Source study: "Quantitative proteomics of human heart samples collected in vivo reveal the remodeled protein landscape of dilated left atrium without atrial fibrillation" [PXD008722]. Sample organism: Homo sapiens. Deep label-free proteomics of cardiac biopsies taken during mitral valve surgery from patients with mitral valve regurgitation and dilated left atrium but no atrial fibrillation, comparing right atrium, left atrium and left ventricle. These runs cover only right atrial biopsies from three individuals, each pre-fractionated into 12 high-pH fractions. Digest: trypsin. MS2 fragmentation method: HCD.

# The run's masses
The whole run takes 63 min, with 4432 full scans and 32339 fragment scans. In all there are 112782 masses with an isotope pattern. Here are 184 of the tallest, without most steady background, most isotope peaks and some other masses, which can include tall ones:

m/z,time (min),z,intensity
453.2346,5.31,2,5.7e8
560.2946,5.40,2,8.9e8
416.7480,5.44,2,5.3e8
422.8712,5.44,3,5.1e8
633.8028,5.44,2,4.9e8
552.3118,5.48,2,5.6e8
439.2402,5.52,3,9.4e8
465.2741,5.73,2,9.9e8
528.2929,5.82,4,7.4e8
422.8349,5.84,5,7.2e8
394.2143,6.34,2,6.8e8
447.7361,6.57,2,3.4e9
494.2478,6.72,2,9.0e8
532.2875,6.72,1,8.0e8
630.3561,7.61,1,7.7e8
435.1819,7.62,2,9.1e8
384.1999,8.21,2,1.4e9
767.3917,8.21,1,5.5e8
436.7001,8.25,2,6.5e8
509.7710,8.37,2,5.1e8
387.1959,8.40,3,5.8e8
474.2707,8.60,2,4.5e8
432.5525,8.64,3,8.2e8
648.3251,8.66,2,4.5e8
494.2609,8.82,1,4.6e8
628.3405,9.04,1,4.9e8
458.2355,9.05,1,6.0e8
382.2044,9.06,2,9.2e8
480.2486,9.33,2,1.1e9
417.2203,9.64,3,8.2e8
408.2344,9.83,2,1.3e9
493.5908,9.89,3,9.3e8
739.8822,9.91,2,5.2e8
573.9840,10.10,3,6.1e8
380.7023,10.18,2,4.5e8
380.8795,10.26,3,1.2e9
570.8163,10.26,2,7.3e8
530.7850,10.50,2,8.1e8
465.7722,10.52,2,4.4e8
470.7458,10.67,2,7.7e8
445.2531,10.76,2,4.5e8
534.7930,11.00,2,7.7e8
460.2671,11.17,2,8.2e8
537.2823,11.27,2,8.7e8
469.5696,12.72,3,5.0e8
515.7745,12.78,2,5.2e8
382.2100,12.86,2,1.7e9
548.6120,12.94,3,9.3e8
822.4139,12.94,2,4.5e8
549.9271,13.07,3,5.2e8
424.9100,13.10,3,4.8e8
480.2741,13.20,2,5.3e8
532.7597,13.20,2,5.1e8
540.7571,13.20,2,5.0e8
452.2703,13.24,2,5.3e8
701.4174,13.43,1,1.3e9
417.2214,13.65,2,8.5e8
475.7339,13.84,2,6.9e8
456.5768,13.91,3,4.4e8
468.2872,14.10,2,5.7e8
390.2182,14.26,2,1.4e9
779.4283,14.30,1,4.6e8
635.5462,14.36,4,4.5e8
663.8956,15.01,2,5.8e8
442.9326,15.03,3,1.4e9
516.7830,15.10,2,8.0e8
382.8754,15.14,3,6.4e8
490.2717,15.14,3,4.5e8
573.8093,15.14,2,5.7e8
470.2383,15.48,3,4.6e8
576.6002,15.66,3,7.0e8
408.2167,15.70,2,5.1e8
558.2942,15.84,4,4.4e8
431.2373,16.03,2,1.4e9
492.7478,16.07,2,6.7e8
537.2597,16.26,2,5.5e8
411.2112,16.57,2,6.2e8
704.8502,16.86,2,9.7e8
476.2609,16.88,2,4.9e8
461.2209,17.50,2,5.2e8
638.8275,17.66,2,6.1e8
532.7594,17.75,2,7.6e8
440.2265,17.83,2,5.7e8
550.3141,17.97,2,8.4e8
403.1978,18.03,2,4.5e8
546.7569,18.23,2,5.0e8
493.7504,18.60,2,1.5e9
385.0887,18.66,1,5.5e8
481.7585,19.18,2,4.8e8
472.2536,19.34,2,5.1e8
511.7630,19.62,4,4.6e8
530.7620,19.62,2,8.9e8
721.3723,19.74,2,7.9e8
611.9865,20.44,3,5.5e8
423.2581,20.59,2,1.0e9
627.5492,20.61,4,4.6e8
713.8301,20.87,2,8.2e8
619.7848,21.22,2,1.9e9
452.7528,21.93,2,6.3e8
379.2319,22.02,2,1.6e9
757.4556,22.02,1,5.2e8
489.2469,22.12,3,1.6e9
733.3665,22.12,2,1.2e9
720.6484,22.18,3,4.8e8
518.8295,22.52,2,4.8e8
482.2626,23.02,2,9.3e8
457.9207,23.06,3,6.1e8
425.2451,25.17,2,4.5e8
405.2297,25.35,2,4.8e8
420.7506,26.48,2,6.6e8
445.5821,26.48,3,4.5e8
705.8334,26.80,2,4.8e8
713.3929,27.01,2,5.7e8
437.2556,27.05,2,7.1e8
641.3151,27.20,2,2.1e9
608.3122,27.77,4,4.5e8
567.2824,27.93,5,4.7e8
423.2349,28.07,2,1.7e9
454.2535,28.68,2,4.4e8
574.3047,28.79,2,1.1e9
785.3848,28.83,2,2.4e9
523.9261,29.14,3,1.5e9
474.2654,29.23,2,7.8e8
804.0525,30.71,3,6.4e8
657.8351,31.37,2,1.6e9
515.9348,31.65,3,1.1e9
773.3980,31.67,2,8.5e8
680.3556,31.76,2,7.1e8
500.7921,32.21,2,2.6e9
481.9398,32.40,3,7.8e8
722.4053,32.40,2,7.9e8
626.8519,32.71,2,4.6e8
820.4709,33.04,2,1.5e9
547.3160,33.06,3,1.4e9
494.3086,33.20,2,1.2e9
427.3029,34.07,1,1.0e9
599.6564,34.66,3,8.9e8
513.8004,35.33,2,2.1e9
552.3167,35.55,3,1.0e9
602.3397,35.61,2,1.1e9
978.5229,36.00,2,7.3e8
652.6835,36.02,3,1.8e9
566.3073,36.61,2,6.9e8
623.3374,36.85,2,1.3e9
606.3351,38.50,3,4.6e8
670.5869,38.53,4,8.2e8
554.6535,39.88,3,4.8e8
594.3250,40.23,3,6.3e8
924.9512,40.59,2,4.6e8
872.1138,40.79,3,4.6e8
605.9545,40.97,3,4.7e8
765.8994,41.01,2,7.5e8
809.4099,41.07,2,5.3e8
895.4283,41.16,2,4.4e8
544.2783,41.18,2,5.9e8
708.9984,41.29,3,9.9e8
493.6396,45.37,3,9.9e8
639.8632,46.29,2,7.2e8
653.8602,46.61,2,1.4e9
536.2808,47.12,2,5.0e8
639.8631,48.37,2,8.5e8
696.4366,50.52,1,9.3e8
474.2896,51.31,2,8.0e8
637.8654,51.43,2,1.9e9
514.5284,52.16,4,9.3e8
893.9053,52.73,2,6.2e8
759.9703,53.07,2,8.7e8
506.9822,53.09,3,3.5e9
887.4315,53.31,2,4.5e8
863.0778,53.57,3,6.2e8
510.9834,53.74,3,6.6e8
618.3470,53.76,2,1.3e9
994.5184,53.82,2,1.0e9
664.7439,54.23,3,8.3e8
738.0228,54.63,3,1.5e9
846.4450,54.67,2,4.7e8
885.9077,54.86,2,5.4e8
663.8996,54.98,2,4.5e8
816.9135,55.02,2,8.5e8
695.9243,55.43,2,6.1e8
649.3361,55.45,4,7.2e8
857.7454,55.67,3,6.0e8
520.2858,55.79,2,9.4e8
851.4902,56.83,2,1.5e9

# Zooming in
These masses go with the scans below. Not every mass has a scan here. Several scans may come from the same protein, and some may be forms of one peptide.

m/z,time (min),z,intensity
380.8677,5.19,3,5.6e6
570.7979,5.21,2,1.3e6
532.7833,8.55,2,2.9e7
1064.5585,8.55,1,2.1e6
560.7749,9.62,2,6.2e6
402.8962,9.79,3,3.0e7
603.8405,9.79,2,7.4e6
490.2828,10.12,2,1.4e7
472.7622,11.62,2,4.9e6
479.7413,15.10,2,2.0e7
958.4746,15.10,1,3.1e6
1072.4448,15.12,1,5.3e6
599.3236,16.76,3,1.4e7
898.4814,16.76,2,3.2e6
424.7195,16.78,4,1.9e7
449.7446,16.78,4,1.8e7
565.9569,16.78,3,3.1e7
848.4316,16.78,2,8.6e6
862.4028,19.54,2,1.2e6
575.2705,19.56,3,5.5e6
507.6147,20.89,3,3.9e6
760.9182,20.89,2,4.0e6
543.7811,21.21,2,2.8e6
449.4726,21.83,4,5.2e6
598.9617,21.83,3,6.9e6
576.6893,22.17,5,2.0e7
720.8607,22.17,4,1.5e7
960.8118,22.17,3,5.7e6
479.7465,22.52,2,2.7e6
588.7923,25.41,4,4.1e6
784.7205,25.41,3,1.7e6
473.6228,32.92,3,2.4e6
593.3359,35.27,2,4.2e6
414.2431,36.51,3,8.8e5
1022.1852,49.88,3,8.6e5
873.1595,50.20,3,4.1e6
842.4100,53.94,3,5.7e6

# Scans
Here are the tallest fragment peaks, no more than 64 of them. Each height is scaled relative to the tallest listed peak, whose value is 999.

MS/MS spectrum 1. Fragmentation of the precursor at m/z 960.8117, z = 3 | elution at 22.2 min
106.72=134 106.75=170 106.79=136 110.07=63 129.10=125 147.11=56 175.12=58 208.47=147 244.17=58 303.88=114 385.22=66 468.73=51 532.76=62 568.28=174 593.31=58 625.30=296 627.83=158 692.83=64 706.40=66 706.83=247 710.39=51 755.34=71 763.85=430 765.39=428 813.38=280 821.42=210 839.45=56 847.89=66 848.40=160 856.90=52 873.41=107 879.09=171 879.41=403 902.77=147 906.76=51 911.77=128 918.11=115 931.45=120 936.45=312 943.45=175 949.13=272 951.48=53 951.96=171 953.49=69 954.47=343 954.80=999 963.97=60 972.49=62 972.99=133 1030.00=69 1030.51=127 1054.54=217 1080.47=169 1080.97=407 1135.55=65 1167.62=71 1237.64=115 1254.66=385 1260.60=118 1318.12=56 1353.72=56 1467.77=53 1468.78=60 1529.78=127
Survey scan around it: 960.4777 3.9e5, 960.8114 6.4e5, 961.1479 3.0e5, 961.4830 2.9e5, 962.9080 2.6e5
Ion assignments: 110.07 = Imm-H, 129.10 = y1-H2O, 147.11 = y1, 385.22 = b3, 468.73 = b8^2+, 532.76 = b9^2+, 568.28 = b10^2+, 593.31 = b5, 625.30 = b11^2+, 627.83 = y11^2+, 706.40 = b6, 706.83 = b12^2+, 755.34 = b13-NH3^2+, 763.85 = b13^2+, 813.38 = b14^2+, 821.42 = b7, 839.45 = y7, 847.89 = b15-H2O^2+, 848.40 = b15-NH3^2+, 856.90 = b15^2+, 936.45 = b8, 953.49 = y8, 954.47 = precursor-H2O^3+, 954.80 = precursor-NH3^3+, 963.97 = b17^2+, 972.49 = y17^2+, 972.99 = y17^2+ M+1, 1030.00 = y18^2+, 1030.51 = y18^2+ M+1, 1054.54 = y9, 1135.55 = b10, 1167.62 = y10, 1237.64 = y11-NH3, 1254.66 = y11, 1260.60 = b22^2+, 1353.72 = y12, 1467.77 = y13, 1468.78 = y13 M+1
Candidate peptides: {"IRDAHLDDQANYNVSLTNHRGENVK as its M+1 isotope": "99%"}
Protein: Titin (TTN, Q8WZ42)

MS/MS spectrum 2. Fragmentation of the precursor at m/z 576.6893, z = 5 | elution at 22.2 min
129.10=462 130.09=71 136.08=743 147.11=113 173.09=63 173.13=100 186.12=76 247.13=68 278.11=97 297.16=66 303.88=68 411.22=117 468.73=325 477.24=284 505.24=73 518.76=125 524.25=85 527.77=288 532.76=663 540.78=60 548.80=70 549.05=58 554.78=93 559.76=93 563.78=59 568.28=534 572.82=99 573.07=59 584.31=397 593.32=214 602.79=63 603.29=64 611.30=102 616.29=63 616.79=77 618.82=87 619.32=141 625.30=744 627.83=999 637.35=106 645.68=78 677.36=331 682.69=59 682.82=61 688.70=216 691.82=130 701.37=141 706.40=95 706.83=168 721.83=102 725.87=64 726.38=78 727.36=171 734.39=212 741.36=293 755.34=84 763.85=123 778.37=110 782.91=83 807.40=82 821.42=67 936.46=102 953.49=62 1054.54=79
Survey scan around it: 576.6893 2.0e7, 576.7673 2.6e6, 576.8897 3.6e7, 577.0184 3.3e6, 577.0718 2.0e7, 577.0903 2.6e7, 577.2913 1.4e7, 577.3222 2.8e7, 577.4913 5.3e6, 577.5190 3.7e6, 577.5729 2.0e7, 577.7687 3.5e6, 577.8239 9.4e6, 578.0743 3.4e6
Ion assignments: 129.10 = y1-H2O, 130.09 = y1-NH3, 136.08 = Imm-Y, 147.11 = y1, 278.11 = internal-NY, 297.16 = b5^2+, 411.22 = b7^2+, 468.73 = b8^2+, 477.24 = y8^2+, 518.76 = y9-H2O^2+, 524.25 = b9-NH3^2+, 527.77 = y9^2+, 532.76 = b9^2+, 559.76 = b10-NH3^2+, 568.28 = b10^2+, 584.31 = y10^2+, 593.32 = b5, 616.29 = b11-H2O^2+, 616.79 = b11-NH3^2+, 618.82 = y11-H2O^2+, 619.32 = y11-NH3^2+, 625.30 = b11^2+, 627.83 = y11^2+, 677.36 = y12^2+, 706.40 = b6, 706.83 = b12^2+, 725.87 = y13-NH3^2+, 726.38 = y13-NH3^2+ M+1, 734.39 = y13^2+, 755.34 = b13-NH3^2+, 763.85 = b13^2+, 807.40 = y14-NH3^2+, 821.42 = b7, 936.46 = b8, 953.49 = y8, 1054.54 = y9
Candidate peptides: {"IRDAHLDDQANYNVSLTNHRGENVK": "99%"}
Protein: Titin (TTN, Q8WZ42)

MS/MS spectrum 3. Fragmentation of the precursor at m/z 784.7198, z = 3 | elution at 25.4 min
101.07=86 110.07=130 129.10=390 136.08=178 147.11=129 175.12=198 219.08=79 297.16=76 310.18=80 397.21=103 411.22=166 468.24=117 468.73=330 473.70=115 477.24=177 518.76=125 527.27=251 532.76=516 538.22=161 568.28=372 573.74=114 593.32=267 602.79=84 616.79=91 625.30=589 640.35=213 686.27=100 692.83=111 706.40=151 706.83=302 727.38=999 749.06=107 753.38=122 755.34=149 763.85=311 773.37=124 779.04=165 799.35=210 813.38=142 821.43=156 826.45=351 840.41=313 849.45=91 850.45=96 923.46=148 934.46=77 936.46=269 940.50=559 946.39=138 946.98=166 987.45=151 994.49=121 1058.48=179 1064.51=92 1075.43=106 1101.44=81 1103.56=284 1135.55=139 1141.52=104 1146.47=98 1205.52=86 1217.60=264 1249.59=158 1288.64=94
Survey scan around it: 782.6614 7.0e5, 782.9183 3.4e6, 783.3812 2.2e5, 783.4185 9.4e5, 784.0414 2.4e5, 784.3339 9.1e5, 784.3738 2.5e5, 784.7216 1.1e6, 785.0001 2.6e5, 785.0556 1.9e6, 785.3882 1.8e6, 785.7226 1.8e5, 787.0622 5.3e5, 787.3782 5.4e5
Compared with scan 2, this peptide measures about 527.27 Da lighter. Recurring here: scan 2's b7^2+, b8, b8^2+, b9^2+, b10^2+, b11^2+, b12^2+ and b13^2+. Shifted by that mass: scan 2's y9 to 527.27 (y4 here).
Ion assignments: 101.07 = Imm-Q, 110.07 = Imm-H, 136.08 = Imm-Y, 175.12 = y1, 297.16 = b5^2+, 411.22 = b7^2+, 468.73 = b8^2+, 527.27 = y4, 532.76 = b9^2+, 568.28 = b10^2+, 593.32 = b5, 616.79 = b11-NH3^2+, 625.30 = b11^2+, 640.35 = y5, 706.40 = b6, 706.83 = b12^2+, 727.38 = y6, 755.34 = b13-NH3^2+, 763.85 = b13^2+, 779.04 = precursor-NH3^3+, 813.38 = b14^2+, 821.43 = b7, 826.45 = y7, 936.46 = b8, 940.50 = y8, 1064.51 = b9, 1103.56 = y9, 1135.55 = b10, 1217.60 = y10, 1249.59 = b11, 1288.64 = y11
Candidate peptides: {"IRDAHLDDQANYNVSLTNHR": "99%"}
Protein: Titin (TTN, Q8WZ42)

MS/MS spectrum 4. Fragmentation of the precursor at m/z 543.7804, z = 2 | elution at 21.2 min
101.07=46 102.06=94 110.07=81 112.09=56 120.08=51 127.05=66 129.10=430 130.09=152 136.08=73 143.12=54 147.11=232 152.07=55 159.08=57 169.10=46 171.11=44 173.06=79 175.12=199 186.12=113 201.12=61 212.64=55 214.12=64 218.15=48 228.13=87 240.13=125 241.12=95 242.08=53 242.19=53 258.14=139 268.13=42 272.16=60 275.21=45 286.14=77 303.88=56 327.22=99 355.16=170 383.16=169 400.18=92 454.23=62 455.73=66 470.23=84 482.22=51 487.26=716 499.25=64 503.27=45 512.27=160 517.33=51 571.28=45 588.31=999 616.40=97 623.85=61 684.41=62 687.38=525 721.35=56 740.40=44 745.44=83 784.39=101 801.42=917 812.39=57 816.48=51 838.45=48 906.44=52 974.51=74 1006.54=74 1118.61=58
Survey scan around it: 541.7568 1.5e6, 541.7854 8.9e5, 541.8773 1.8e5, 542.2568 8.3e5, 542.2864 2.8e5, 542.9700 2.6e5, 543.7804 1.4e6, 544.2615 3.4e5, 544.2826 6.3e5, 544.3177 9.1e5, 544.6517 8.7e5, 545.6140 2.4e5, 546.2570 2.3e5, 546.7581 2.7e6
Ion assignments: 101.07 = Imm-Q, 112.09 = Imm-R-NH3, 143.12 = internal-GI-CO, 171.11 = internal-GI, 173.06 = b2, 175.12 = y1, 186.12 = internal-NV-CO, 201.12 = internal-VT, 214.12 = internal-NV, 228.13 = internal-IN, 258.14 = a3, 268.13 = b3-H2O, 286.14 = b3, 383.16 = b4-NH3, 400.18 = b4, 470.23 = y4-NH3, 482.22 = b5-NH3, 487.26 = y4, 499.25 = b5, 571.28 = y5-NH3, 588.31 = y5, 687.38 = y6, 801.42 = y7
Candidate peptides: {"N(deam)GINVTPSQR": "95%"}
Protein: Titin (TTN, Q8WZ42)

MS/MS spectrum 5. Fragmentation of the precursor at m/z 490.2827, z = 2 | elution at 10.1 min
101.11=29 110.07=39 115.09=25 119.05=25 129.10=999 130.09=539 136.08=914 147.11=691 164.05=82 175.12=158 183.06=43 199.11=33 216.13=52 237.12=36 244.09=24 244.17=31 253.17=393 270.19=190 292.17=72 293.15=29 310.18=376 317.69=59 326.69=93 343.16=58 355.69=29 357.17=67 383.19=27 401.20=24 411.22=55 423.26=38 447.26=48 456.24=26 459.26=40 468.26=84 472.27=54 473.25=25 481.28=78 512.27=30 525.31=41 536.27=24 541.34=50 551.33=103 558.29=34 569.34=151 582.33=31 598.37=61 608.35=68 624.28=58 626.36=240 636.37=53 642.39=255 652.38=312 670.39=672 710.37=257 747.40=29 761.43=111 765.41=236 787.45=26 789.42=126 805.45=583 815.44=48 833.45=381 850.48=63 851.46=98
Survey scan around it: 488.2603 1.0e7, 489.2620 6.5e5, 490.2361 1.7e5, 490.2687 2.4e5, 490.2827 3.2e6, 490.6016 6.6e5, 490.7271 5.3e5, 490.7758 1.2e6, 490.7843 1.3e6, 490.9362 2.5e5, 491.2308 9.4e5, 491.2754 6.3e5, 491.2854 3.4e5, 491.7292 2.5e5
Ion assignments: 101.11 = Imm-K, 129.10 = y1-H2O, 130.09 = y1-NH3, 136.08 = Imm-Y, 147.11 = y1, 199.11 = internal-PT, 253.17 = b2-NH3, 270.19 = b2, 292.17 = y2-H2O, 293.15 = y2-NH3, 310.18 = y2, 326.69 = b6-H2O^2+, 355.69 = y6^2+, 401.20 = internal-PTTT, 411.22 = y3, 481.28 = precursor-H2O^2+, 512.27 = y4, 541.34 = a5, 551.33 = b5-H2O, 569.34 = b5, 642.39 = a6, 652.38 = b6-H2O, 670.39 = b6, 710.37 = y6, 805.45 = a7, 815.44 = b7-H2O, 833.45 = b7
Candidate peptides: {"LRPTTTYK": "99%"}
Protein: Titin (TTN, Q8WZ42)

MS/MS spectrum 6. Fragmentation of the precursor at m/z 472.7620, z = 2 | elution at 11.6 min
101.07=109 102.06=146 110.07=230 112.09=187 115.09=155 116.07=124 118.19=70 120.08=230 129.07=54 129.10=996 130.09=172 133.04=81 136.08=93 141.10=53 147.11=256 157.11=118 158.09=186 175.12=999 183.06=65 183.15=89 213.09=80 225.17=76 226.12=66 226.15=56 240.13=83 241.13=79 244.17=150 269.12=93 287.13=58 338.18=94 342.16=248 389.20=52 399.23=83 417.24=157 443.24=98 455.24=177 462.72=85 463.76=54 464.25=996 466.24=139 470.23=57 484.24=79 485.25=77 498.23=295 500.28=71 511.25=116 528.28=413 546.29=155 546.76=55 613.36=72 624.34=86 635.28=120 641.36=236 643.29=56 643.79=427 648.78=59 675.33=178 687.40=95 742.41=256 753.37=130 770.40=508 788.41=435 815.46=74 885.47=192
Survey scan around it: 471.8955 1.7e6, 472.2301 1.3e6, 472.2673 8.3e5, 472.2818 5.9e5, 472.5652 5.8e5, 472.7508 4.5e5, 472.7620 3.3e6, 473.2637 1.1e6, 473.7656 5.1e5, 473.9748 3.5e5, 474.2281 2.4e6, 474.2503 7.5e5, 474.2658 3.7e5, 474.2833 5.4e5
Ion assignments: 102.06 = Imm-E, 112.09 = Imm-R-NH3, 157.11 = y1-H2O, 158.09 = y1-NH3, 175.12 = y1, 287.13 = y2-NH3, 399.23 = b3, 417.24 = y3, 463.76 = precursor-H2O^2+, 464.25 = precursor-NH3^2+, 500.28 = a4, 511.25 = b4-NH3, 528.28 = b4, 546.29 = y4, 613.36 = a5, 624.34 = b5-NH3, 641.36 = b5, 675.33 = y5, 742.41 = a6, 753.37 = b6-NH3, 770.40 = b6, 788.41 = y6
Candidate peptides: {"RIEELER": "70%", "RLEELER": "25%"}
Mass alone cannot separate the I and L versions.
Protein: Titin (TTN, Q8WZ42) (or a close relative)

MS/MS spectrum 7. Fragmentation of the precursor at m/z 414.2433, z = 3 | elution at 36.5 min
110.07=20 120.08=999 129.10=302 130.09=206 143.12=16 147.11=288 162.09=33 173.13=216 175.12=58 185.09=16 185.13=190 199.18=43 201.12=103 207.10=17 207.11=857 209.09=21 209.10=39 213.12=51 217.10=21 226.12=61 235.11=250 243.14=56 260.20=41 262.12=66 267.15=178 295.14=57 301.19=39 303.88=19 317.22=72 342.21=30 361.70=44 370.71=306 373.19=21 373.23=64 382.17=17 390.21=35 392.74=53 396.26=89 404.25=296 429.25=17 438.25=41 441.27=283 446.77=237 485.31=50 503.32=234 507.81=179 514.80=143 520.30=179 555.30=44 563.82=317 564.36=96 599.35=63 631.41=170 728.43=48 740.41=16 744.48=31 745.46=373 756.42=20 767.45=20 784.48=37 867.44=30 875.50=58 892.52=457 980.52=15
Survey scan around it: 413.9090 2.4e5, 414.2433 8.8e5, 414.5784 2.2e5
Ion assignments: 120.08 = Imm-F, 129.10 = y1-H2O, 130.09 = y1-NH3, 147.11 = y1, 173.13 = a2, 201.12 = b2, 207.11 = internal-SF-CO, 217.10 = internal-SF-H2O, 235.11 = internal-SF, 243.14 = internal-NK, 260.20 = y2, 262.12 = internal-FN, 267.15 = internal-FF-CO, 295.14 = internal-FF, 317.22 = y3, 342.21 = internal-NKV, 373.23 = y7^2+, 382.17 = internal-SFF, 390.21 = internal-FNK, 404.25 = y4, 429.25 = internal-NKVS, 438.25 = y8-NH3^2+, 446.77 = y8^2+, 485.31 = y5-H2O, 503.32 = y5, 520.30 = y9^2+, 555.30 = y10-NH3^2+, 563.82 = y10^2+, 631.41 = y6, 728.43 = y7-NH3, 745.46 = y7, 875.50 = y8-NH3, 892.52 = y8, 980.52 = b9
Candidate peptides: {"ISFFNKVSGLK as its M+1 isotope": "99%"}
Protein: Titin (TTN, Q8WZ42)

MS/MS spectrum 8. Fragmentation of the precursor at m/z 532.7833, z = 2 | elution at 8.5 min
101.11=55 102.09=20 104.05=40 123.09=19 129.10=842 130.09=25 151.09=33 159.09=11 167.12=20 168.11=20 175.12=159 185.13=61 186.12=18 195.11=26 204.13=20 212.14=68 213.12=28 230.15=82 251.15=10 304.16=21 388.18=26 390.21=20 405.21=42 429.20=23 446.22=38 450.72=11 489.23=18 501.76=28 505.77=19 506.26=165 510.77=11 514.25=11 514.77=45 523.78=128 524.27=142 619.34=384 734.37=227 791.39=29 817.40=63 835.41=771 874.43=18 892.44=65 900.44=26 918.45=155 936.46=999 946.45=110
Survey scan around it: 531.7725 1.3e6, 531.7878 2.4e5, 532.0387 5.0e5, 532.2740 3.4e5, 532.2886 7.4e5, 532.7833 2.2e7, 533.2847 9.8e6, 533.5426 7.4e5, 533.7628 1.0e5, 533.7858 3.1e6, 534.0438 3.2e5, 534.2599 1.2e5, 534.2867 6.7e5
Ion assignments: 101.11 = a1, 175.12 = y1, 212.14 = b2-H2O, 213.12 = b2-NH3, 230.15 = b2, 304.16 = y2, 388.18 = y3-NH3, 405.21 = y3, 429.20 = b4-NH3, 446.22 = b4, 489.23 = y4-NH3, 506.26 = y4, 523.78 = precursor-H2O^2+, 524.27 = precursor-NH3^2+, 619.34 = y5, 734.37 = y6, 817.40 = y7-H2O, 835.41 = y7, 918.45 = y8-H2O, 936.46 = y8
Candidate peptides: {"KTTDLTTER": "99%"}
Protein: Titin (TTN, Q8WZ42)

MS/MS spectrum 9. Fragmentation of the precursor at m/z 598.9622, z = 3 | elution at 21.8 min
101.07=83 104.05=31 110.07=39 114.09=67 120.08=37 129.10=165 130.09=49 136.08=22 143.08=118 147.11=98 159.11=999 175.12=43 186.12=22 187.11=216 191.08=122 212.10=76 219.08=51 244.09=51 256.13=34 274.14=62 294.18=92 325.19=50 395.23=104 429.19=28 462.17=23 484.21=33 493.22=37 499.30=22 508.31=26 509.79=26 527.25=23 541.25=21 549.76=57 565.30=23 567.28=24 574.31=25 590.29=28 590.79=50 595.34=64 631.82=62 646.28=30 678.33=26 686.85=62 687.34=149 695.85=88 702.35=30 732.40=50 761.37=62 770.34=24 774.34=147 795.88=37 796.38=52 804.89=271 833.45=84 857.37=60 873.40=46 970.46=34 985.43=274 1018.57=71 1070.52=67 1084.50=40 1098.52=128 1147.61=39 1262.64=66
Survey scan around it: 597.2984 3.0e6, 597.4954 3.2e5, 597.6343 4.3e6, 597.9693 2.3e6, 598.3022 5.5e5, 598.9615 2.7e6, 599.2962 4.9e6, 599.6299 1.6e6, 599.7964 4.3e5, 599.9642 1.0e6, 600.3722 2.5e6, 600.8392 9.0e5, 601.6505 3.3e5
Ion assignments: 101.07 = Imm-Q, 104.05 = Imm-M, 110.07 = Imm-H, 120.08 = Imm-F, 129.10 = y1-H2O, 130.09 = y1-NH3, 147.11 = y1, 159.11 = a2, 186.12 = internal-GK, 187.11 = b2, 191.08 = internal-SM-CO, 219.08 = internal-SM, 244.09 = internal-QD, 256.13 = b3-H2O, 274.14 = b3, 294.18 = y2, 395.23 = y3, 462.17 = internal-SMQD, 508.31 = y4, 509.79 = y9^2+, 565.30 = y10-H2O^2+, 574.31 = y10^2+, 595.34 = y5, 631.82 = y11^2+, 686.85 = y12-H2O^2+, 687.34 = y12-NH3^2+, 695.85 = y12^2+, 732.40 = y6, 761.37 = y13^2+, 795.88 = y14-H2O^2+, 796.38 = y14-NH3^2+, 804.89 = y14^2+, 833.45 = y7, 1018.57 = y9, 1147.61 = y10, 1262.64 = y11
Candidate peptides: {"SVSMQDEGKTHSITFK": "99%"}
Protein: Titin (TTN, Q8WZ42)

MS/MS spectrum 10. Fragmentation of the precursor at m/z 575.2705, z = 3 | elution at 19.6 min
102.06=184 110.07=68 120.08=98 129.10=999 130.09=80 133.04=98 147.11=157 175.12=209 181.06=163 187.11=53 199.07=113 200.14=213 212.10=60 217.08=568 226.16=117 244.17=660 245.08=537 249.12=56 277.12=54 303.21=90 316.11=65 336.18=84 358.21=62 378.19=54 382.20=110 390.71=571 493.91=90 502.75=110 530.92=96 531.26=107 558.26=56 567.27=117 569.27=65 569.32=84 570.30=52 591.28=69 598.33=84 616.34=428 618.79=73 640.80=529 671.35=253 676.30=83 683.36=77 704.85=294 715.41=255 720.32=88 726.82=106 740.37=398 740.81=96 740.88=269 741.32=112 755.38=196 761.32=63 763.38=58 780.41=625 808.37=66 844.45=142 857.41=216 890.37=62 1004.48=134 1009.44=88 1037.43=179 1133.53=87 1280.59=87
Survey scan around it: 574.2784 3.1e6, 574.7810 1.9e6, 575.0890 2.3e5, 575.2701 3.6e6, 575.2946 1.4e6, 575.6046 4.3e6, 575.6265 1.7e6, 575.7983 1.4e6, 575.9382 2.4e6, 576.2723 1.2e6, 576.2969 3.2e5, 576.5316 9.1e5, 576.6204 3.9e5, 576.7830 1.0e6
Ion assignments: 102.06 = Imm-E, 120.08 = Imm-F, 129.10 = y1-H2O, 130.09 = y1-NH3, 133.04 = Imm-C(cam), 147.11 = y1, 187.11 = y3^2+, 200.14 = internal-AK, 217.08 = a2, 226.16 = y2-H2O, 244.17 = y2, 245.08 = b2, 249.12 = internal-FE-CO, 277.12 = internal-FE, 316.11 = b3, 358.21 = y6^2+, 493.91 = y12^3+, 502.75 = y8^2+, 558.26 = y9-H2O^2+, 567.27 = y9^2+, 569.27 = precursor-H2O^3+, 591.28 = b5, 598.33 = y5-H2O, 616.34 = y5, 640.80 = y10^2+, 676.30 = b11^2+, 704.85 = y11^2+, 715.41 = y6, 720.32 = b6, 740.37 = y12^2+, 844.45 = y7, 1004.48 = y8, 1133.53 = y9, 1280.59 = y10
Candidate peptides: {"DEAKFEC(cam)EVSREPK": "99%"}
Protein: Titin (TTN, Q8WZ42)

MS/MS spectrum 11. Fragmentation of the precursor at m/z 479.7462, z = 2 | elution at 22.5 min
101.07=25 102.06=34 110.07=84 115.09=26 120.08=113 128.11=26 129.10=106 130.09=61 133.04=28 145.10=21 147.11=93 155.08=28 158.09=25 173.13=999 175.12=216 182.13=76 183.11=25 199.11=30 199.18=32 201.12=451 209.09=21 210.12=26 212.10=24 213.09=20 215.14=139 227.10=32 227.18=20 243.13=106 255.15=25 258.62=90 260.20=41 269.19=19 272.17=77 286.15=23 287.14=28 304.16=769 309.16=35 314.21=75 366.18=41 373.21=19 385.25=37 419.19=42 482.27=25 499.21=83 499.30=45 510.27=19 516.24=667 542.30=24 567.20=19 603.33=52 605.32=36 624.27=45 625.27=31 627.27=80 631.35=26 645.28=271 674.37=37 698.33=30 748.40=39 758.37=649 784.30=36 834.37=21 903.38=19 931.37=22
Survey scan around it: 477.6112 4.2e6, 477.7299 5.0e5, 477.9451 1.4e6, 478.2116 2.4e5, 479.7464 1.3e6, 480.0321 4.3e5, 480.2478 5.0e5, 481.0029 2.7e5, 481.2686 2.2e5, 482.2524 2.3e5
Ion assignments: 102.06 = Imm-E, 158.09 = y1-NH3, 173.13 = a2, 175.12 = y1, 183.11 = b2-H2O, 199.11 = internal-EP-CO, 199.18 = internal-LL-CO, 201.12 = b2, 209.09 = internal-EP-H2O, 213.09 = internal-PD, 215.14 = internal-LE-CO, 227.10 = internal-EP, 227.18 = internal-LL, 243.13 = internal-LE, 258.62 = y4^2+, 286.15 = y2-H2O, 287.14 = y2-NH3, 304.16 = y2, 314.21 = b3, 419.19 = y3, 499.21 = y4-NH3, 516.24 = y4, 627.27 = y5-H2O, 645.28 = y5, 758.37 = y6
Candidate peptides: {"SLLEPDER": "99%"}
Protein: a variant or close relative of Titin (TTN, Q8WZ42)

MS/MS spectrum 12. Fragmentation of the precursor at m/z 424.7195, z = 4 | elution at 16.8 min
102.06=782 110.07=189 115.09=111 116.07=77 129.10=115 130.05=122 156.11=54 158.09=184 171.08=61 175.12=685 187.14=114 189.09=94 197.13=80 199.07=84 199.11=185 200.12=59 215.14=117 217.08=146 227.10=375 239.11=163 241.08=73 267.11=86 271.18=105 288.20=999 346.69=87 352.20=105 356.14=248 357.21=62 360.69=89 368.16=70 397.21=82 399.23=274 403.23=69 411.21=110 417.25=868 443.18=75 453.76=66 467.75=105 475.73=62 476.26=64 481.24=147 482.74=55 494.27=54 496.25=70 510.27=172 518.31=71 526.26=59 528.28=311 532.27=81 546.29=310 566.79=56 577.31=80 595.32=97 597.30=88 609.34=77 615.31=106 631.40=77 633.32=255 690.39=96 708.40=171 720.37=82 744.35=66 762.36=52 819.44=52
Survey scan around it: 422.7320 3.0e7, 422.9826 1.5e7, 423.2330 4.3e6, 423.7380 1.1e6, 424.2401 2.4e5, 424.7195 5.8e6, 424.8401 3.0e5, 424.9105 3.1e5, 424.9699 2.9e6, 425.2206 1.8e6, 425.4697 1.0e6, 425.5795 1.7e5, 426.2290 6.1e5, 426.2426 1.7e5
Ion assignments: 102.06 = Imm-E, 110.07 = Imm-H, 158.09 = y1-NH3, 175.12 = y1, 187.14 = a2, 189.09 = internal-ES-CO, 197.13 = b2-H2O, 199.07 = internal-ES-H2O, 199.11 = internal-PE-CO, 200.12 = y3-H2O^2+, 215.14 = b2, 217.08 = internal-ES, 227.10 = internal-PE, 239.11 = internal-TH, 267.11 = internal-HE, 271.18 = y2-NH3, 288.20 = y2, 352.20 = b3, 356.14 = internal-PEE, 357.21 = internal-EKV, 368.16 = internal-THE, 399.23 = y3-H2O, 403.23 = b7^2+, 417.25 = y3, 443.18 = internal-PEES, 467.75 = b8^2+, 481.24 = b4, 494.27 = internal-HEKV, 496.25 = internal-THEK, 528.28 = y4-H2O, 532.27 = b9^2+, 546.29 = y4, 566.79 = b10-H2O^2+, 609.34 = b5, 615.31 = y5-H2O, 633.32 = y5, 690.39 = b6-H2O, 708.40 = b6, 744.35 = y6-H2O, 762.36 = y6
Candidate peptides: {"ITHEKVPEESEELR": "99%"}
Protein: Titin (TTN, Q8WZ42)

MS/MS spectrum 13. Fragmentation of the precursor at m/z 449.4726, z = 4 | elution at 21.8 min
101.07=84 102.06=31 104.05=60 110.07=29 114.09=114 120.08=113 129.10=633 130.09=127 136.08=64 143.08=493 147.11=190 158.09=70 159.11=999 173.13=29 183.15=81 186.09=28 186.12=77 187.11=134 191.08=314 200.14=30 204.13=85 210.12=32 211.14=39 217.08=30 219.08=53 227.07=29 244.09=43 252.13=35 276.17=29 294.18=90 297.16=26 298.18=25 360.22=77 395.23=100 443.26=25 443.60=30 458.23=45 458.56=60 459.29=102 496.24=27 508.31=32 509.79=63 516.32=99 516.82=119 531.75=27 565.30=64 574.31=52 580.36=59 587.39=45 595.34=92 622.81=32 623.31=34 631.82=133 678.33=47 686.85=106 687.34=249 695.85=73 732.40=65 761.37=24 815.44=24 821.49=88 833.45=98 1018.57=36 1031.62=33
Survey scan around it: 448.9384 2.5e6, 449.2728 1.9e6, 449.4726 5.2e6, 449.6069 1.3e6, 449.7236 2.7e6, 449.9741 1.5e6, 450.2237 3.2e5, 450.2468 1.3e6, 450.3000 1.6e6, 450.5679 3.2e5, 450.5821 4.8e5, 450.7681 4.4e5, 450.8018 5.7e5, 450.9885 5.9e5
Same neutral mass as scan 9, in a different charge state and at about the same time. Shared peaks include scan 9's y6, y7, y9, y9^2+, y10^2+, y11^2+, y12^2+ and y13^2+.
Ion assignments: 101.07 = Imm-Q, 102.06 = Imm-E, 104.05 = Imm-M, 110.07 = Imm-H, 120.08 = Imm-F, 129.10 = y1-H2O, 130.09 = y1-NH3, 147.11 = y1, 159.11 = a2, 186.12 = internal-GK, 187.11 = b2, 191.08 = internal-SM-CO, 219.08 = internal-SM, 244.09 = internal-QD, 276.17 = y2-H2O, 294.18 = y2, 298.18 = y5^2+, 395.23 = y3, 508.31 = y4, 509.79 = y9^2+, 565.30 = y10-H2O^2+, 574.31 = y10^2+, 595.34 = y5, 622.81 = y11-H2O^2+, 623.31 = y11-NH3^2+, 631.82 = y11^2+, 686.85 = y12-H2O^2+, 687.34 = y12-NH3^2+, 695.85 = y12^2+, 732.40 = y6, 761.37 = y13^2+, 815.44 = y7-H2O, 833.45 = y7, 1018.57 = y9
Candidate peptides: {"SVSMQDEGKTHSITFK": "99%"}
Protein: Titin (TTN, Q8WZ42)

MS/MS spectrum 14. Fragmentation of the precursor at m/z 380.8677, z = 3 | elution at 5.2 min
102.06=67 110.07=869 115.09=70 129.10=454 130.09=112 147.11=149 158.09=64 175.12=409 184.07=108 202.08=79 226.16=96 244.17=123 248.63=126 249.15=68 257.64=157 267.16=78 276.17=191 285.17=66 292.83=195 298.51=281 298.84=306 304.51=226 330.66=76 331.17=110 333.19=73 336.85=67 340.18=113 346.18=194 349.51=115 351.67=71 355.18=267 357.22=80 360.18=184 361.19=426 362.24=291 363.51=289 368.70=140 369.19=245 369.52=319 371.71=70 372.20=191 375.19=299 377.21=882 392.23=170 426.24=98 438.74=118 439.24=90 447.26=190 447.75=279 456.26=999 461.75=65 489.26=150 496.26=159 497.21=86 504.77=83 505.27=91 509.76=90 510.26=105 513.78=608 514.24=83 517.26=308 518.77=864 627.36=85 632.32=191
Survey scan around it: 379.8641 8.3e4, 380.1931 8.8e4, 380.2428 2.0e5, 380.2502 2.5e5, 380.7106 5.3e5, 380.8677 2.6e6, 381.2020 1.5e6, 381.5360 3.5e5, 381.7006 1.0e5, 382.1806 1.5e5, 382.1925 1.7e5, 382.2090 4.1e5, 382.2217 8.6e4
Ion assignments: 110.07 = Imm-H, 158.09 = y1-NH3, 175.12 = y1, 202.08 = a2, 248.63 = y4-H2O^2+, 257.64 = y4^2+, 276.17 = y2, 285.17 = internal-QR, 304.51 = y7^3+, 360.18 = y3-NH3, 375.19 = precursor-NH3^3+, 377.21 = y3, 392.23 = y6^2+, 447.26 = y7-H2O^2+, 447.75 = y7-NH3^2+, 456.26 = y7^2+, 496.26 = y4-H2O, 497.21 = b4-NH3, 504.77 = y8-H2O^2+, 505.27 = y8-NH3^2+, 513.78 = y8^2+, 514.24 = b4, 627.36 = y5
Candidate peptides: {"NDQRLHTTR": "99%"}
Protein: Titin (TTN, Q8WZ42)

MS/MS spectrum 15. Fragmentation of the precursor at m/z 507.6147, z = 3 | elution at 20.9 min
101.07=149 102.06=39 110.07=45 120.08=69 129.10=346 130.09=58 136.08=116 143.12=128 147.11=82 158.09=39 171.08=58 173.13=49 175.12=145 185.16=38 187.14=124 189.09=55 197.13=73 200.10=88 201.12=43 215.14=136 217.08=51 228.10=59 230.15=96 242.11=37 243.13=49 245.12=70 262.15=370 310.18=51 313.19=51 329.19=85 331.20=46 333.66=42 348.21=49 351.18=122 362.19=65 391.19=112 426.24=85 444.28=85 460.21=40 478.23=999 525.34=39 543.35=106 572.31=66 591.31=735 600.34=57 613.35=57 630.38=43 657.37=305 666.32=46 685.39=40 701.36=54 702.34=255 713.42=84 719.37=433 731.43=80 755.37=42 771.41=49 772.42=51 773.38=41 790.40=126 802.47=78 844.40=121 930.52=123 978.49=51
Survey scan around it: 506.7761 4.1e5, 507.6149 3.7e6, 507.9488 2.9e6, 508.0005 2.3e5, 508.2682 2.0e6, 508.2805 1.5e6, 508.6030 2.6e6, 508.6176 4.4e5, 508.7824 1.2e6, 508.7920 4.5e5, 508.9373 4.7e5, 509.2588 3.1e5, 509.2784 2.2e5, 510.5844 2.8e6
Ion assignments: 101.07 = Imm-Q, 102.06 = Imm-E, 158.09 = y1-NH3, 171.08 = internal-ST-H2O, 173.13 = internal-IS-CO, 175.12 = y1, 187.14 = internal-TI-CO, 189.09 = internal-ST, 197.13 = internal-TI-H2O, 200.10 = internal-AQ, 201.12 = internal-IS, 215.14 = internal-TI, 217.08 = internal-SE, 230.15 = b2, 245.12 = y2-NH3, 262.15 = y2, 313.19 = b3-H2O, 331.20 = b3, 351.18 = y6-H2O^2+, 391.19 = y3, 444.28 = b4, 460.21 = y4-H2O, 478.23 = y4, 525.34 = b5-H2O, 543.35 = b5, 591.31 = y5, 630.38 = b6, 701.36 = y6-H2O, 702.34 = y6-NH3, 713.42 = b7-H2O, 719.37 = y6, 731.43 = b7, 773.38 = y7-NH3, 790.40 = y7, 802.47 = b8, 930.52 = b9, 978.49 = y9
Candidate peptides: {"TKTIVSTAQISESR": "99%"}
Protein: Titin (TTN, Q8WZ42)

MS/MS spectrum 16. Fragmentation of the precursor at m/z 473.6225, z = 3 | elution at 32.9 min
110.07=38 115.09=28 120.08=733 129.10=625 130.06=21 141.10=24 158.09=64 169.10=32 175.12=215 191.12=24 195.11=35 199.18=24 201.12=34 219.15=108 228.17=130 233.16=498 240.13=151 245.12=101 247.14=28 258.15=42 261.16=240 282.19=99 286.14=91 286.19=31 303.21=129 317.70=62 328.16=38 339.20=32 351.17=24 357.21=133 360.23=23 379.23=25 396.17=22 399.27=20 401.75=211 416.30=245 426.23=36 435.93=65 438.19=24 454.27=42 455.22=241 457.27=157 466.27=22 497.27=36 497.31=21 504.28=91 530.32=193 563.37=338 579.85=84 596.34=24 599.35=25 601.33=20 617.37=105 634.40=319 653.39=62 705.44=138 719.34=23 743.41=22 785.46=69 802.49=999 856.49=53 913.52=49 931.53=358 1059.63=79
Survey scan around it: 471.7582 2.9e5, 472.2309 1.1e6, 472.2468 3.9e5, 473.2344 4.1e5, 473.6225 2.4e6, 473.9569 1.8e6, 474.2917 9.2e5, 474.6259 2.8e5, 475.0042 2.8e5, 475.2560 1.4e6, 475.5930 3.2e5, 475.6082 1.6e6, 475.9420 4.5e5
Ion assignments: 120.08 = Imm-F, 141.10 = internal-PA-CO, 158.09 = y1-NH3, 169.10 = internal-PA, 175.12 = y1, 219.15 = internal-FV-CO, 228.17 = internal-VK, 233.16 = a2, 240.13 = internal-PAA, 247.14 = internal-FV, 258.15 = internal-KE, 261.16 = b2, 282.19 = y4^2+, 286.19 = y2-NH3, 303.21 = y2, 317.70 = y5^2+, 339.20 = internal-VKE-H2O, 357.21 = internal-VKE, 360.23 = b3, 399.27 = y3-NH3, 401.75 = y7^2+, 416.30 = y3, 426.23 = internal-KEPA, 435.93 = y11^3+, 454.27 = internal-VKEP, 457.27 = y8-H2O^2+, 466.27 = y8^2+, 504.28 = internal-FVKE, 530.32 = y9^2+, 563.37 = y4, 579.85 = y10^2+, 599.35 = b5-H2O, 617.37 = b5, 634.40 = y5, 653.39 = y11^2+, 705.44 = y6, 785.46 = b7, 802.49 = y7, 856.49 = b8, 913.52 = y8-H2O, 931.53 = y8, 1059.63 = y9
Candidate peptides: {"LFVKEPAAFLKR": "99%"}
Protein: Titin (TTN, Q8WZ42)

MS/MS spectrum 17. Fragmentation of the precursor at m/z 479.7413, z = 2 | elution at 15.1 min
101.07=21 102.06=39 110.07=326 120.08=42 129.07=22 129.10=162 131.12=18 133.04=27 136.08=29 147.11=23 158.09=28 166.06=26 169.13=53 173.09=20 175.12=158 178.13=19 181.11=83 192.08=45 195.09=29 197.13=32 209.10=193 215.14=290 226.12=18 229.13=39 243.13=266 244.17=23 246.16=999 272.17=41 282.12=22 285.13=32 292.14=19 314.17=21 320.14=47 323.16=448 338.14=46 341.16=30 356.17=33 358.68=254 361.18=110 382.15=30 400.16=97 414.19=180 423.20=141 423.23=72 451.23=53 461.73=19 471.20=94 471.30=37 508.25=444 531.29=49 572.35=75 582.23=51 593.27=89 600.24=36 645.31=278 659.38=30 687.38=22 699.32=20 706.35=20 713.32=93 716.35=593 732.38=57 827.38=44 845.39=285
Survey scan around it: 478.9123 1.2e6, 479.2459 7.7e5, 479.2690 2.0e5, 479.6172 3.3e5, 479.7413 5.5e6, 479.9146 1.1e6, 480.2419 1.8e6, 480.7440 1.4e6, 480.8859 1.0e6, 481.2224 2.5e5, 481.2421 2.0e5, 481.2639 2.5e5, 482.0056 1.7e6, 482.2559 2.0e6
Ion assignments: 102.06 = Imm-E, 110.07 = Imm-H, 120.08 = Imm-F, 158.09 = y1-NH3, 175.12 = y1, 181.11 = internal-AH-CO, 209.10 = internal-AH, 215.14 = a2, 226.12 = b4^2+, 229.13 = y2-NH3, 243.13 = b2, 246.16 = y2, 285.13 = internal-HF, 314.17 = b3, 320.14 = internal-EAH-H2O, 323.16 = y5^2+, 338.14 = internal-EAH, 356.17 = internal-AHF, 358.68 = y6^2+, 361.18 = y3, 400.16 = internal-HFD, 414.19 = y7-H2O^2+, 423.20 = y7^2+, 423.23 = a4, 451.23 = b4, 471.20 = internal-AHFD, 508.25 = y4, 645.31 = y5, 699.32 = y6-NH3, 713.32 = b6, 716.35 = y6, 827.38 = y7-H2O, 845.39 = y7
Candidate peptides: {"IEAHFDAR": "99%"}
Protein: Titin (TTN, Q8WZ42)

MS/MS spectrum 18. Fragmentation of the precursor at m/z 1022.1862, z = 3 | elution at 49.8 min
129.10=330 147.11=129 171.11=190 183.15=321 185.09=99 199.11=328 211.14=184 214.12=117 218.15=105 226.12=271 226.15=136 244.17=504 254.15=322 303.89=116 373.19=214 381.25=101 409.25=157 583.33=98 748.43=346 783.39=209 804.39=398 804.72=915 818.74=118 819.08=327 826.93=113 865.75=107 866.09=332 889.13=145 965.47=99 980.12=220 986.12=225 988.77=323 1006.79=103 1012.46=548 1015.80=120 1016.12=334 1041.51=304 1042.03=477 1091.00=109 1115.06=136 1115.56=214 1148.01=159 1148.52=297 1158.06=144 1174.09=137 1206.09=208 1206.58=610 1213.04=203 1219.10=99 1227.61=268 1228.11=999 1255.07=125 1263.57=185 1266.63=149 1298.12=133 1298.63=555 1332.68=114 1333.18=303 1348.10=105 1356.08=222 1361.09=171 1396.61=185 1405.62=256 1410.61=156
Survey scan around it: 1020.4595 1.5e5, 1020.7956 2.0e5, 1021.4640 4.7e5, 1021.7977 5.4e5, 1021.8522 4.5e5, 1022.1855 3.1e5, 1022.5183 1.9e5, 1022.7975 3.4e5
Ion assignments: 129.10 = y1-H2O, 147.11 = y1, 1115.06 = y20^2+, 1115.56 = y20^2+ M+1, 1158.06 = b21-H2O^2+, 1219.10 = y22-NH3^2+, 1227.61 = y22^2+, 1228.11 = y22^2+ M+1, 1332.68 = y24^2+, 1333.18 = y24^2+ M+1
Candidate peptides: {"AEPTPLPQFPFADTPDTYKSEAGVEVKK as its M+2 isotope": "60%"}
Protein: Titin (TTN, Q8WZ42), if the peptide is right

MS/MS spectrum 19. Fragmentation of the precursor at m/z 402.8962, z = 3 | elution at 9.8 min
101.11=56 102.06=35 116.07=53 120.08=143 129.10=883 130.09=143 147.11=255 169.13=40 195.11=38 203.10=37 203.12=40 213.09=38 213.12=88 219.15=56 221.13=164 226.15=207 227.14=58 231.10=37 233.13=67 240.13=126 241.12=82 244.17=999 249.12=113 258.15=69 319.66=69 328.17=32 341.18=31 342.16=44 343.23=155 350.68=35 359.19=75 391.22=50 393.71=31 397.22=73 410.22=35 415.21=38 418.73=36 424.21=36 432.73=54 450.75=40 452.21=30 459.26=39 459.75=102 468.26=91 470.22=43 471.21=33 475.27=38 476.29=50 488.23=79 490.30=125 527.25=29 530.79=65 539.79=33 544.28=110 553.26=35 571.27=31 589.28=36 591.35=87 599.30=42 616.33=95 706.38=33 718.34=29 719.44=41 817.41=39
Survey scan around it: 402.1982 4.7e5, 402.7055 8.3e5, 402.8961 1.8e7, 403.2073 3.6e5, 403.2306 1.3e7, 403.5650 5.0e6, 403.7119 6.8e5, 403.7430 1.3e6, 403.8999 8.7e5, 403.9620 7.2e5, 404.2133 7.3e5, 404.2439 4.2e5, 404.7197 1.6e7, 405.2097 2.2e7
Ion assignments: 101.11 = a1, 102.06 = Imm-E, 120.08 = Imm-F, 129.10 = y1-H2O, 130.09 = y1-NH3, 147.11 = y1, 203.10 = internal-ET-CO, 213.09 = internal-ET-H2O, 221.13 = internal-TF-CO, 226.15 = y2-H2O, 227.14 = y2-NH3, 231.10 = internal-ET, 240.13 = b2-H2O, 241.12 = b2-NH3, 244.17 = y2, 249.12 = internal-TF, 258.15 = b2, 341.18 = b3-H2O, 342.16 = b3-NH3, 343.23 = y3, 350.68 = b6-NH3^2+, 359.19 = b3, 397.22 = precursor-NH3^3+, 424.21 = b7-NH3^2+, 432.73 = b7^2+, 470.22 = b4-H2O, 471.21 = b4-NH3, 475.27 = y8^2+, 476.29 = internal-KTFV, 488.23 = b4, 490.30 = y4, 530.79 = b9^2+, 539.79 = y9^2+, 591.35 = y5, 599.30 = b5-NH3, 616.33 = b5, 719.44 = y6
Candidate peptides: {"KETEKTFVPK": "99%"}
Protein: Titin (TTN, Q8WZ42)

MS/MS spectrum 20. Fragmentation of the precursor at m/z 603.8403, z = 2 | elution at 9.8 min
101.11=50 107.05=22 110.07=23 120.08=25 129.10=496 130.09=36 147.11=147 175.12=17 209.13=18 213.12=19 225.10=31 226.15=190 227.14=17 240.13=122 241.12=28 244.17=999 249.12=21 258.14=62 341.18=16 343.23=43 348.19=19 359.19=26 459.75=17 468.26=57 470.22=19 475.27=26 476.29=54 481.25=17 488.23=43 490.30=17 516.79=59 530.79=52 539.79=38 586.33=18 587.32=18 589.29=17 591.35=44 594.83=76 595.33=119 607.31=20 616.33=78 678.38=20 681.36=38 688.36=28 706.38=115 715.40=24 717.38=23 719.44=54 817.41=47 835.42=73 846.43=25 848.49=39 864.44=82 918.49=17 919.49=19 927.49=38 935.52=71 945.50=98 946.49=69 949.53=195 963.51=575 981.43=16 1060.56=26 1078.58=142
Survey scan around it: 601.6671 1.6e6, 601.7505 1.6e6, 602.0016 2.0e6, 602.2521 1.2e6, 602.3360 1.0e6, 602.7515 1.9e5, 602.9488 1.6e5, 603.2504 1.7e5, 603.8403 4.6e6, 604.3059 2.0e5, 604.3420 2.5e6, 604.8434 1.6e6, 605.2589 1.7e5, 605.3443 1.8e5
Same neutral mass as scan 19, at another charge and at about the same time. The peaks in common include that scan's y1, y2, y3, y4, y5, y6, y8^2+ and y9^2+.
Ion assignments: 101.11 = a1, 120.08 = Imm-F, 129.10 = y1-H2O, 130.09 = y1-NH3, 147.11 = y1, 226.15 = y2-H2O, 227.14 = y2-NH3, 240.13 = b2-H2O, 241.12 = b2-NH3, 244.17 = y2, 249.12 = internal-TF, 258.14 = b2, 341.18 = b3-H2O, 343.23 = y3, 348.19 = internal-TFV, 359.19 = b3, 470.22 = b4-H2O, 475.27 = y8^2+, 476.29 = internal-KTFV, 488.23 = b4, 490.30 = y4, 530.79 = b9^2+, 539.79 = y9^2+, 591.35 = y5, 594.83 = precursor-H2O^2+, 595.33 = precursor-NH3^2+, 616.33 = b5, 717.38 = b6, 719.44 = y6, 846.43 = b7-H2O, 848.49 = y7, 864.44 = b7, 935.52 = a8, 945.50 = b8-H2O, 946.49 = b8-NH3, 949.53 = y8, 963.51 = b8, 1060.56 = b9, 1078.58 = y9
Candidate peptides: {"KETEKTFVPK": "99%"}
Protein: Titin (TTN, Q8WZ42)

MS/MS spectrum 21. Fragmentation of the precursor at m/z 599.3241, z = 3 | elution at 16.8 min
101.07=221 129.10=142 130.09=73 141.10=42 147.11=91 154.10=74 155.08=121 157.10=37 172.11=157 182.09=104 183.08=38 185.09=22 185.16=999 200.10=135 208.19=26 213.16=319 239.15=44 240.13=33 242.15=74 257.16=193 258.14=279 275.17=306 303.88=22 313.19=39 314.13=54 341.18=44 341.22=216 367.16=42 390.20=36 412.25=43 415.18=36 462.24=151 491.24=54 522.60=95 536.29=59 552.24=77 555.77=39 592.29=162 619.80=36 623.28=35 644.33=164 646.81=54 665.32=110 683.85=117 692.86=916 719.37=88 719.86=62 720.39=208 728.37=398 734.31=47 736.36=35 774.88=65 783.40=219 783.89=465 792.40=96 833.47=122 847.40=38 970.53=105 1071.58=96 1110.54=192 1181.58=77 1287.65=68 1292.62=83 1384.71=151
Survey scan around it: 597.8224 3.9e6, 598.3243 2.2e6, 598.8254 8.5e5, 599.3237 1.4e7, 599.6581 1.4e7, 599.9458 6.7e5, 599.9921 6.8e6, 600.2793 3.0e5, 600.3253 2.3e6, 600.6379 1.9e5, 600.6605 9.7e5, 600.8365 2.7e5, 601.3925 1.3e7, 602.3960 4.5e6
Ion assignments: 101.07 = Imm-Q, 129.10 = y1-H2O, 130.09 = y1-NH3, 147.11 = y1, 157.10 = internal-PS-CO, 172.11 = internal-QA-CO, 185.09 = internal-PS, 185.16 = a2, 200.10 = internal-QA, 213.16 = b2, 242.15 = internal-IQ, 257.16 = y2-H2O, 258.14 = y2-NH3, 275.17 = y2, 313.19 = internal-IQA, 314.13 = internal-PSE, 341.22 = b3, 390.20 = y3, 412.25 = b4, 415.18 = internal-PSET, 491.24 = y4, 536.29 = y9^2+, 552.24 = internal-PSETH, 592.29 = y5, 644.33 = y11^2+, 665.32 = internal-PSETHI, 683.85 = y12-H2O^2+, 692.86 = y12^2+, 719.37 = y13-H2O^2+, 719.86 = y13-NH3^2+, 720.39 = y6, 728.37 = y13^2+, 783.40 = y14-H2O^2+, 783.89 = y14-NH3^2+, 792.40 = y14^2+, 833.47 = y7, 970.53 = y8, 1071.58 = y9, 1287.65 = y11, 1384.71 = y12
Candidate peptides: {"VIQAPSETHIKTTDQK": "99%"}
Protein: Titin (TTN, Q8WZ42)

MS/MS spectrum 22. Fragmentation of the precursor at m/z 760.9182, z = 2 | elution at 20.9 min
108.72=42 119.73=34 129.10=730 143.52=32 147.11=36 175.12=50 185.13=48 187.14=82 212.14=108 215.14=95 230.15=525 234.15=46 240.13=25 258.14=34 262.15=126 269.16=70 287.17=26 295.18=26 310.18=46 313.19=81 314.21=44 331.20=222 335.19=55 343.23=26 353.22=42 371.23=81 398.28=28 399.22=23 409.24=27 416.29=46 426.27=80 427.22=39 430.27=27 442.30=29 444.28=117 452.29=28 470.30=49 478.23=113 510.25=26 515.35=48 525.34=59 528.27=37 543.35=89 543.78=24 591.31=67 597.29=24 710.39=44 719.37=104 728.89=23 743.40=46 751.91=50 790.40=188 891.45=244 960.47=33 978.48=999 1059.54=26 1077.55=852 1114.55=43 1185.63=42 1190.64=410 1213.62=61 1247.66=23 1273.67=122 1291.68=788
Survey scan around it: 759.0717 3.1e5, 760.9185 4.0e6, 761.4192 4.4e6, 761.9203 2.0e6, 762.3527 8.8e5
Same neutral mass as scan 15, at another charge and at about the same time. Shared peaks include scan 15's b5, y1, y2, y4, y5, y6, y7 and y9.
Ion assignments: 175.12 = y1, 187.14 = internal-TI-CO, 212.14 = b2-H2O, 215.14 = internal-TI, 230.15 = b2, 262.15 = y2, 313.19 = b3-H2O, 314.21 = internal-TIV, 331.20 = b3, 343.23 = internal-KTI, 416.29 = a4, 426.27 = b4-H2O, 442.30 = internal-KTIV, 444.28 = b4, 478.23 = y4, 515.35 = a5, 525.34 = b5-H2O, 543.35 = b5, 591.31 = y5, 710.39 = y13^2+, 719.37 = y6, 751.91 = precursor-H2O^2+, 790.40 = y7, 891.45 = y8, 960.47 = y9-H2O, 978.48 = y9, 1059.54 = y10-H2O, 1077.55 = y10, 1190.64 = y11, 1273.67 = y12-H2O, 1291.68 = y12
Candidate peptides: {"TKTIVSTAQISESR": "99%"}
Protein: Titin (TTN, Q8WZ42)

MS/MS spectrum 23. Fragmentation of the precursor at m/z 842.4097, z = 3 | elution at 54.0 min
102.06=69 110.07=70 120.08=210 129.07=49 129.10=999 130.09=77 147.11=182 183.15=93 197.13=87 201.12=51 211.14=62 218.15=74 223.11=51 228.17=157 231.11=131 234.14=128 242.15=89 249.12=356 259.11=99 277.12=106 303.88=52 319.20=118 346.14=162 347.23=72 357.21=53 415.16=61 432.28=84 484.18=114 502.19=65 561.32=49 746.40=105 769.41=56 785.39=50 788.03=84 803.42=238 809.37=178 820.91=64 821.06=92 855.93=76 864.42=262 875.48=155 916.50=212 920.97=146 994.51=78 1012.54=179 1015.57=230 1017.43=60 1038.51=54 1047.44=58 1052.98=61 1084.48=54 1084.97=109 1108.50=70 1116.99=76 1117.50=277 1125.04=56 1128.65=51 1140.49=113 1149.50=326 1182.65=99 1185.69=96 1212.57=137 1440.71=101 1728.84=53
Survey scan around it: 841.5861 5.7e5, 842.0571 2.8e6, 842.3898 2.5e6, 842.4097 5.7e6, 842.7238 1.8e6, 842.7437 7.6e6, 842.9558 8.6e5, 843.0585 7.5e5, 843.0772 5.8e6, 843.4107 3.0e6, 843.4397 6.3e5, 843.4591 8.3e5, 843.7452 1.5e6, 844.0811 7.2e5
Ion assignments: 102.06 = a1, 110.07 = Imm-H, 120.08 = Imm-F, 129.10 = y1-H2O, 130.09 = y1-NH3, 147.11 = y1, 234.14 = y2, 249.12 = a2, 259.11 = b2-H2O, 277.12 = b2, 346.14 = b3-H2O, 347.23 = y3, 785.39 = y14^2+, 820.91 = y15^2+, 864.42 = y16^2+, 875.48 = y8, 920.97 = y17^2+, 994.51 = y18^2+, 1012.54 = y9, 1125.04 = y21^2+, 1182.65 = y11
Candidate peptides: {"EFSSSFLSAEEEGLHSAELQLSK": "99%"}
Protein: Titin (TTN, Q8WZ42)

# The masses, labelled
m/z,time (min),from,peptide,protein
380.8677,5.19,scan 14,NDQRLHTTR,TTN
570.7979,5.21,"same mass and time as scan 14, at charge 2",NDQRLHTTR,TTN
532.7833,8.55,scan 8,KTTDLTTER,TTN
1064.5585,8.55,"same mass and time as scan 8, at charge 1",KTTDLTTER,TTN
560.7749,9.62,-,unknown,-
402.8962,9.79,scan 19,KETEKTFVPK,TTN
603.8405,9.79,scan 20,KETEKTFVPK,TTN
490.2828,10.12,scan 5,LRPTTTYK,TTN
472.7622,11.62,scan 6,RIEELER (I or L uncertain),TTN (or a close relative)
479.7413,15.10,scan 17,IEAHFDAR,TTN
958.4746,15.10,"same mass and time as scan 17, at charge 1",IEAHFDAR,TTN
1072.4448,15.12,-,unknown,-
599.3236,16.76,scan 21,VIQAPSETHIKTTDQK,TTN
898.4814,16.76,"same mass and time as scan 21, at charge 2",VIQAPSETHIKTTDQK,TTN
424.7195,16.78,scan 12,ITHEKVPEESEELR,TTN
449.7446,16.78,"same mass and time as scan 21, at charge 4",VIQAPSETHIKTTDQK,TTN
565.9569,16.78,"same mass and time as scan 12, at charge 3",ITHEKVPEESEELR,TTN
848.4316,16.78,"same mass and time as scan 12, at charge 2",ITHEKVPEESEELR,TTN
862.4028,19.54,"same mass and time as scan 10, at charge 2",DEAKFEC(cam)EVSREPK,TTN
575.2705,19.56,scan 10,DEAKFEC(cam)EVSREPK,TTN
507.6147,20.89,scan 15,TKTIVSTAQISESR,TTN
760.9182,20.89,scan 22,TKTIVSTAQISESR,TTN
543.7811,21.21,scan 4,N(deam)GINVTPSQR,TTN
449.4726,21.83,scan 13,SVSMQDEGKTHSITFK,TTN
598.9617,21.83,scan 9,SVSMQDEGKTHSITFK,TTN
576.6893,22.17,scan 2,IRDAHLDDQANYNVSLTNHRGENVK,TTN
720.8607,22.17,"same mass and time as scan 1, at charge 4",IRDAHLDDQANYNVSLTNHRGENVK as its M+1 isotope,TTN
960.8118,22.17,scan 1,IRDAHLDDQANYNVSLTNHRGENVK as its M+1 isotope,TTN
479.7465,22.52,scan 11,SLLEPDER,a variant or close relative of TTN
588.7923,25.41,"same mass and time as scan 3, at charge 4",IRDAHLDDQANYNVSLTNHR,TTN
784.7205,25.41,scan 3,IRDAHLDDQANYNVSLTNHR,TTN
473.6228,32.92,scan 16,LFVKEPAAFLKR,TTN
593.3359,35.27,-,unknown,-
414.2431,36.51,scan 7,ISFFNKVSGLK as its M+1 isotope,TTN
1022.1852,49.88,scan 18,AEPTPLPQFPFADTPDTYKSEAGVEVKK as its M+2 isotope (uncertain),"TTN, if the peptide is right"
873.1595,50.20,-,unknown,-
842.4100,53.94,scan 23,EFSSSFLSAEEEGLHSAELQLSK,TTN

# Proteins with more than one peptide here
- Scans 1, 2, 3, 4, 5, 6, 7, 8, 9, 10, 11, 12, 13, 14, 15, 16, 17, 19, 20, 21, 22 and 23: 18 peptides of Titin (TTN, Q8WZ42) or of its close relatives. Scan 18 may belong here too.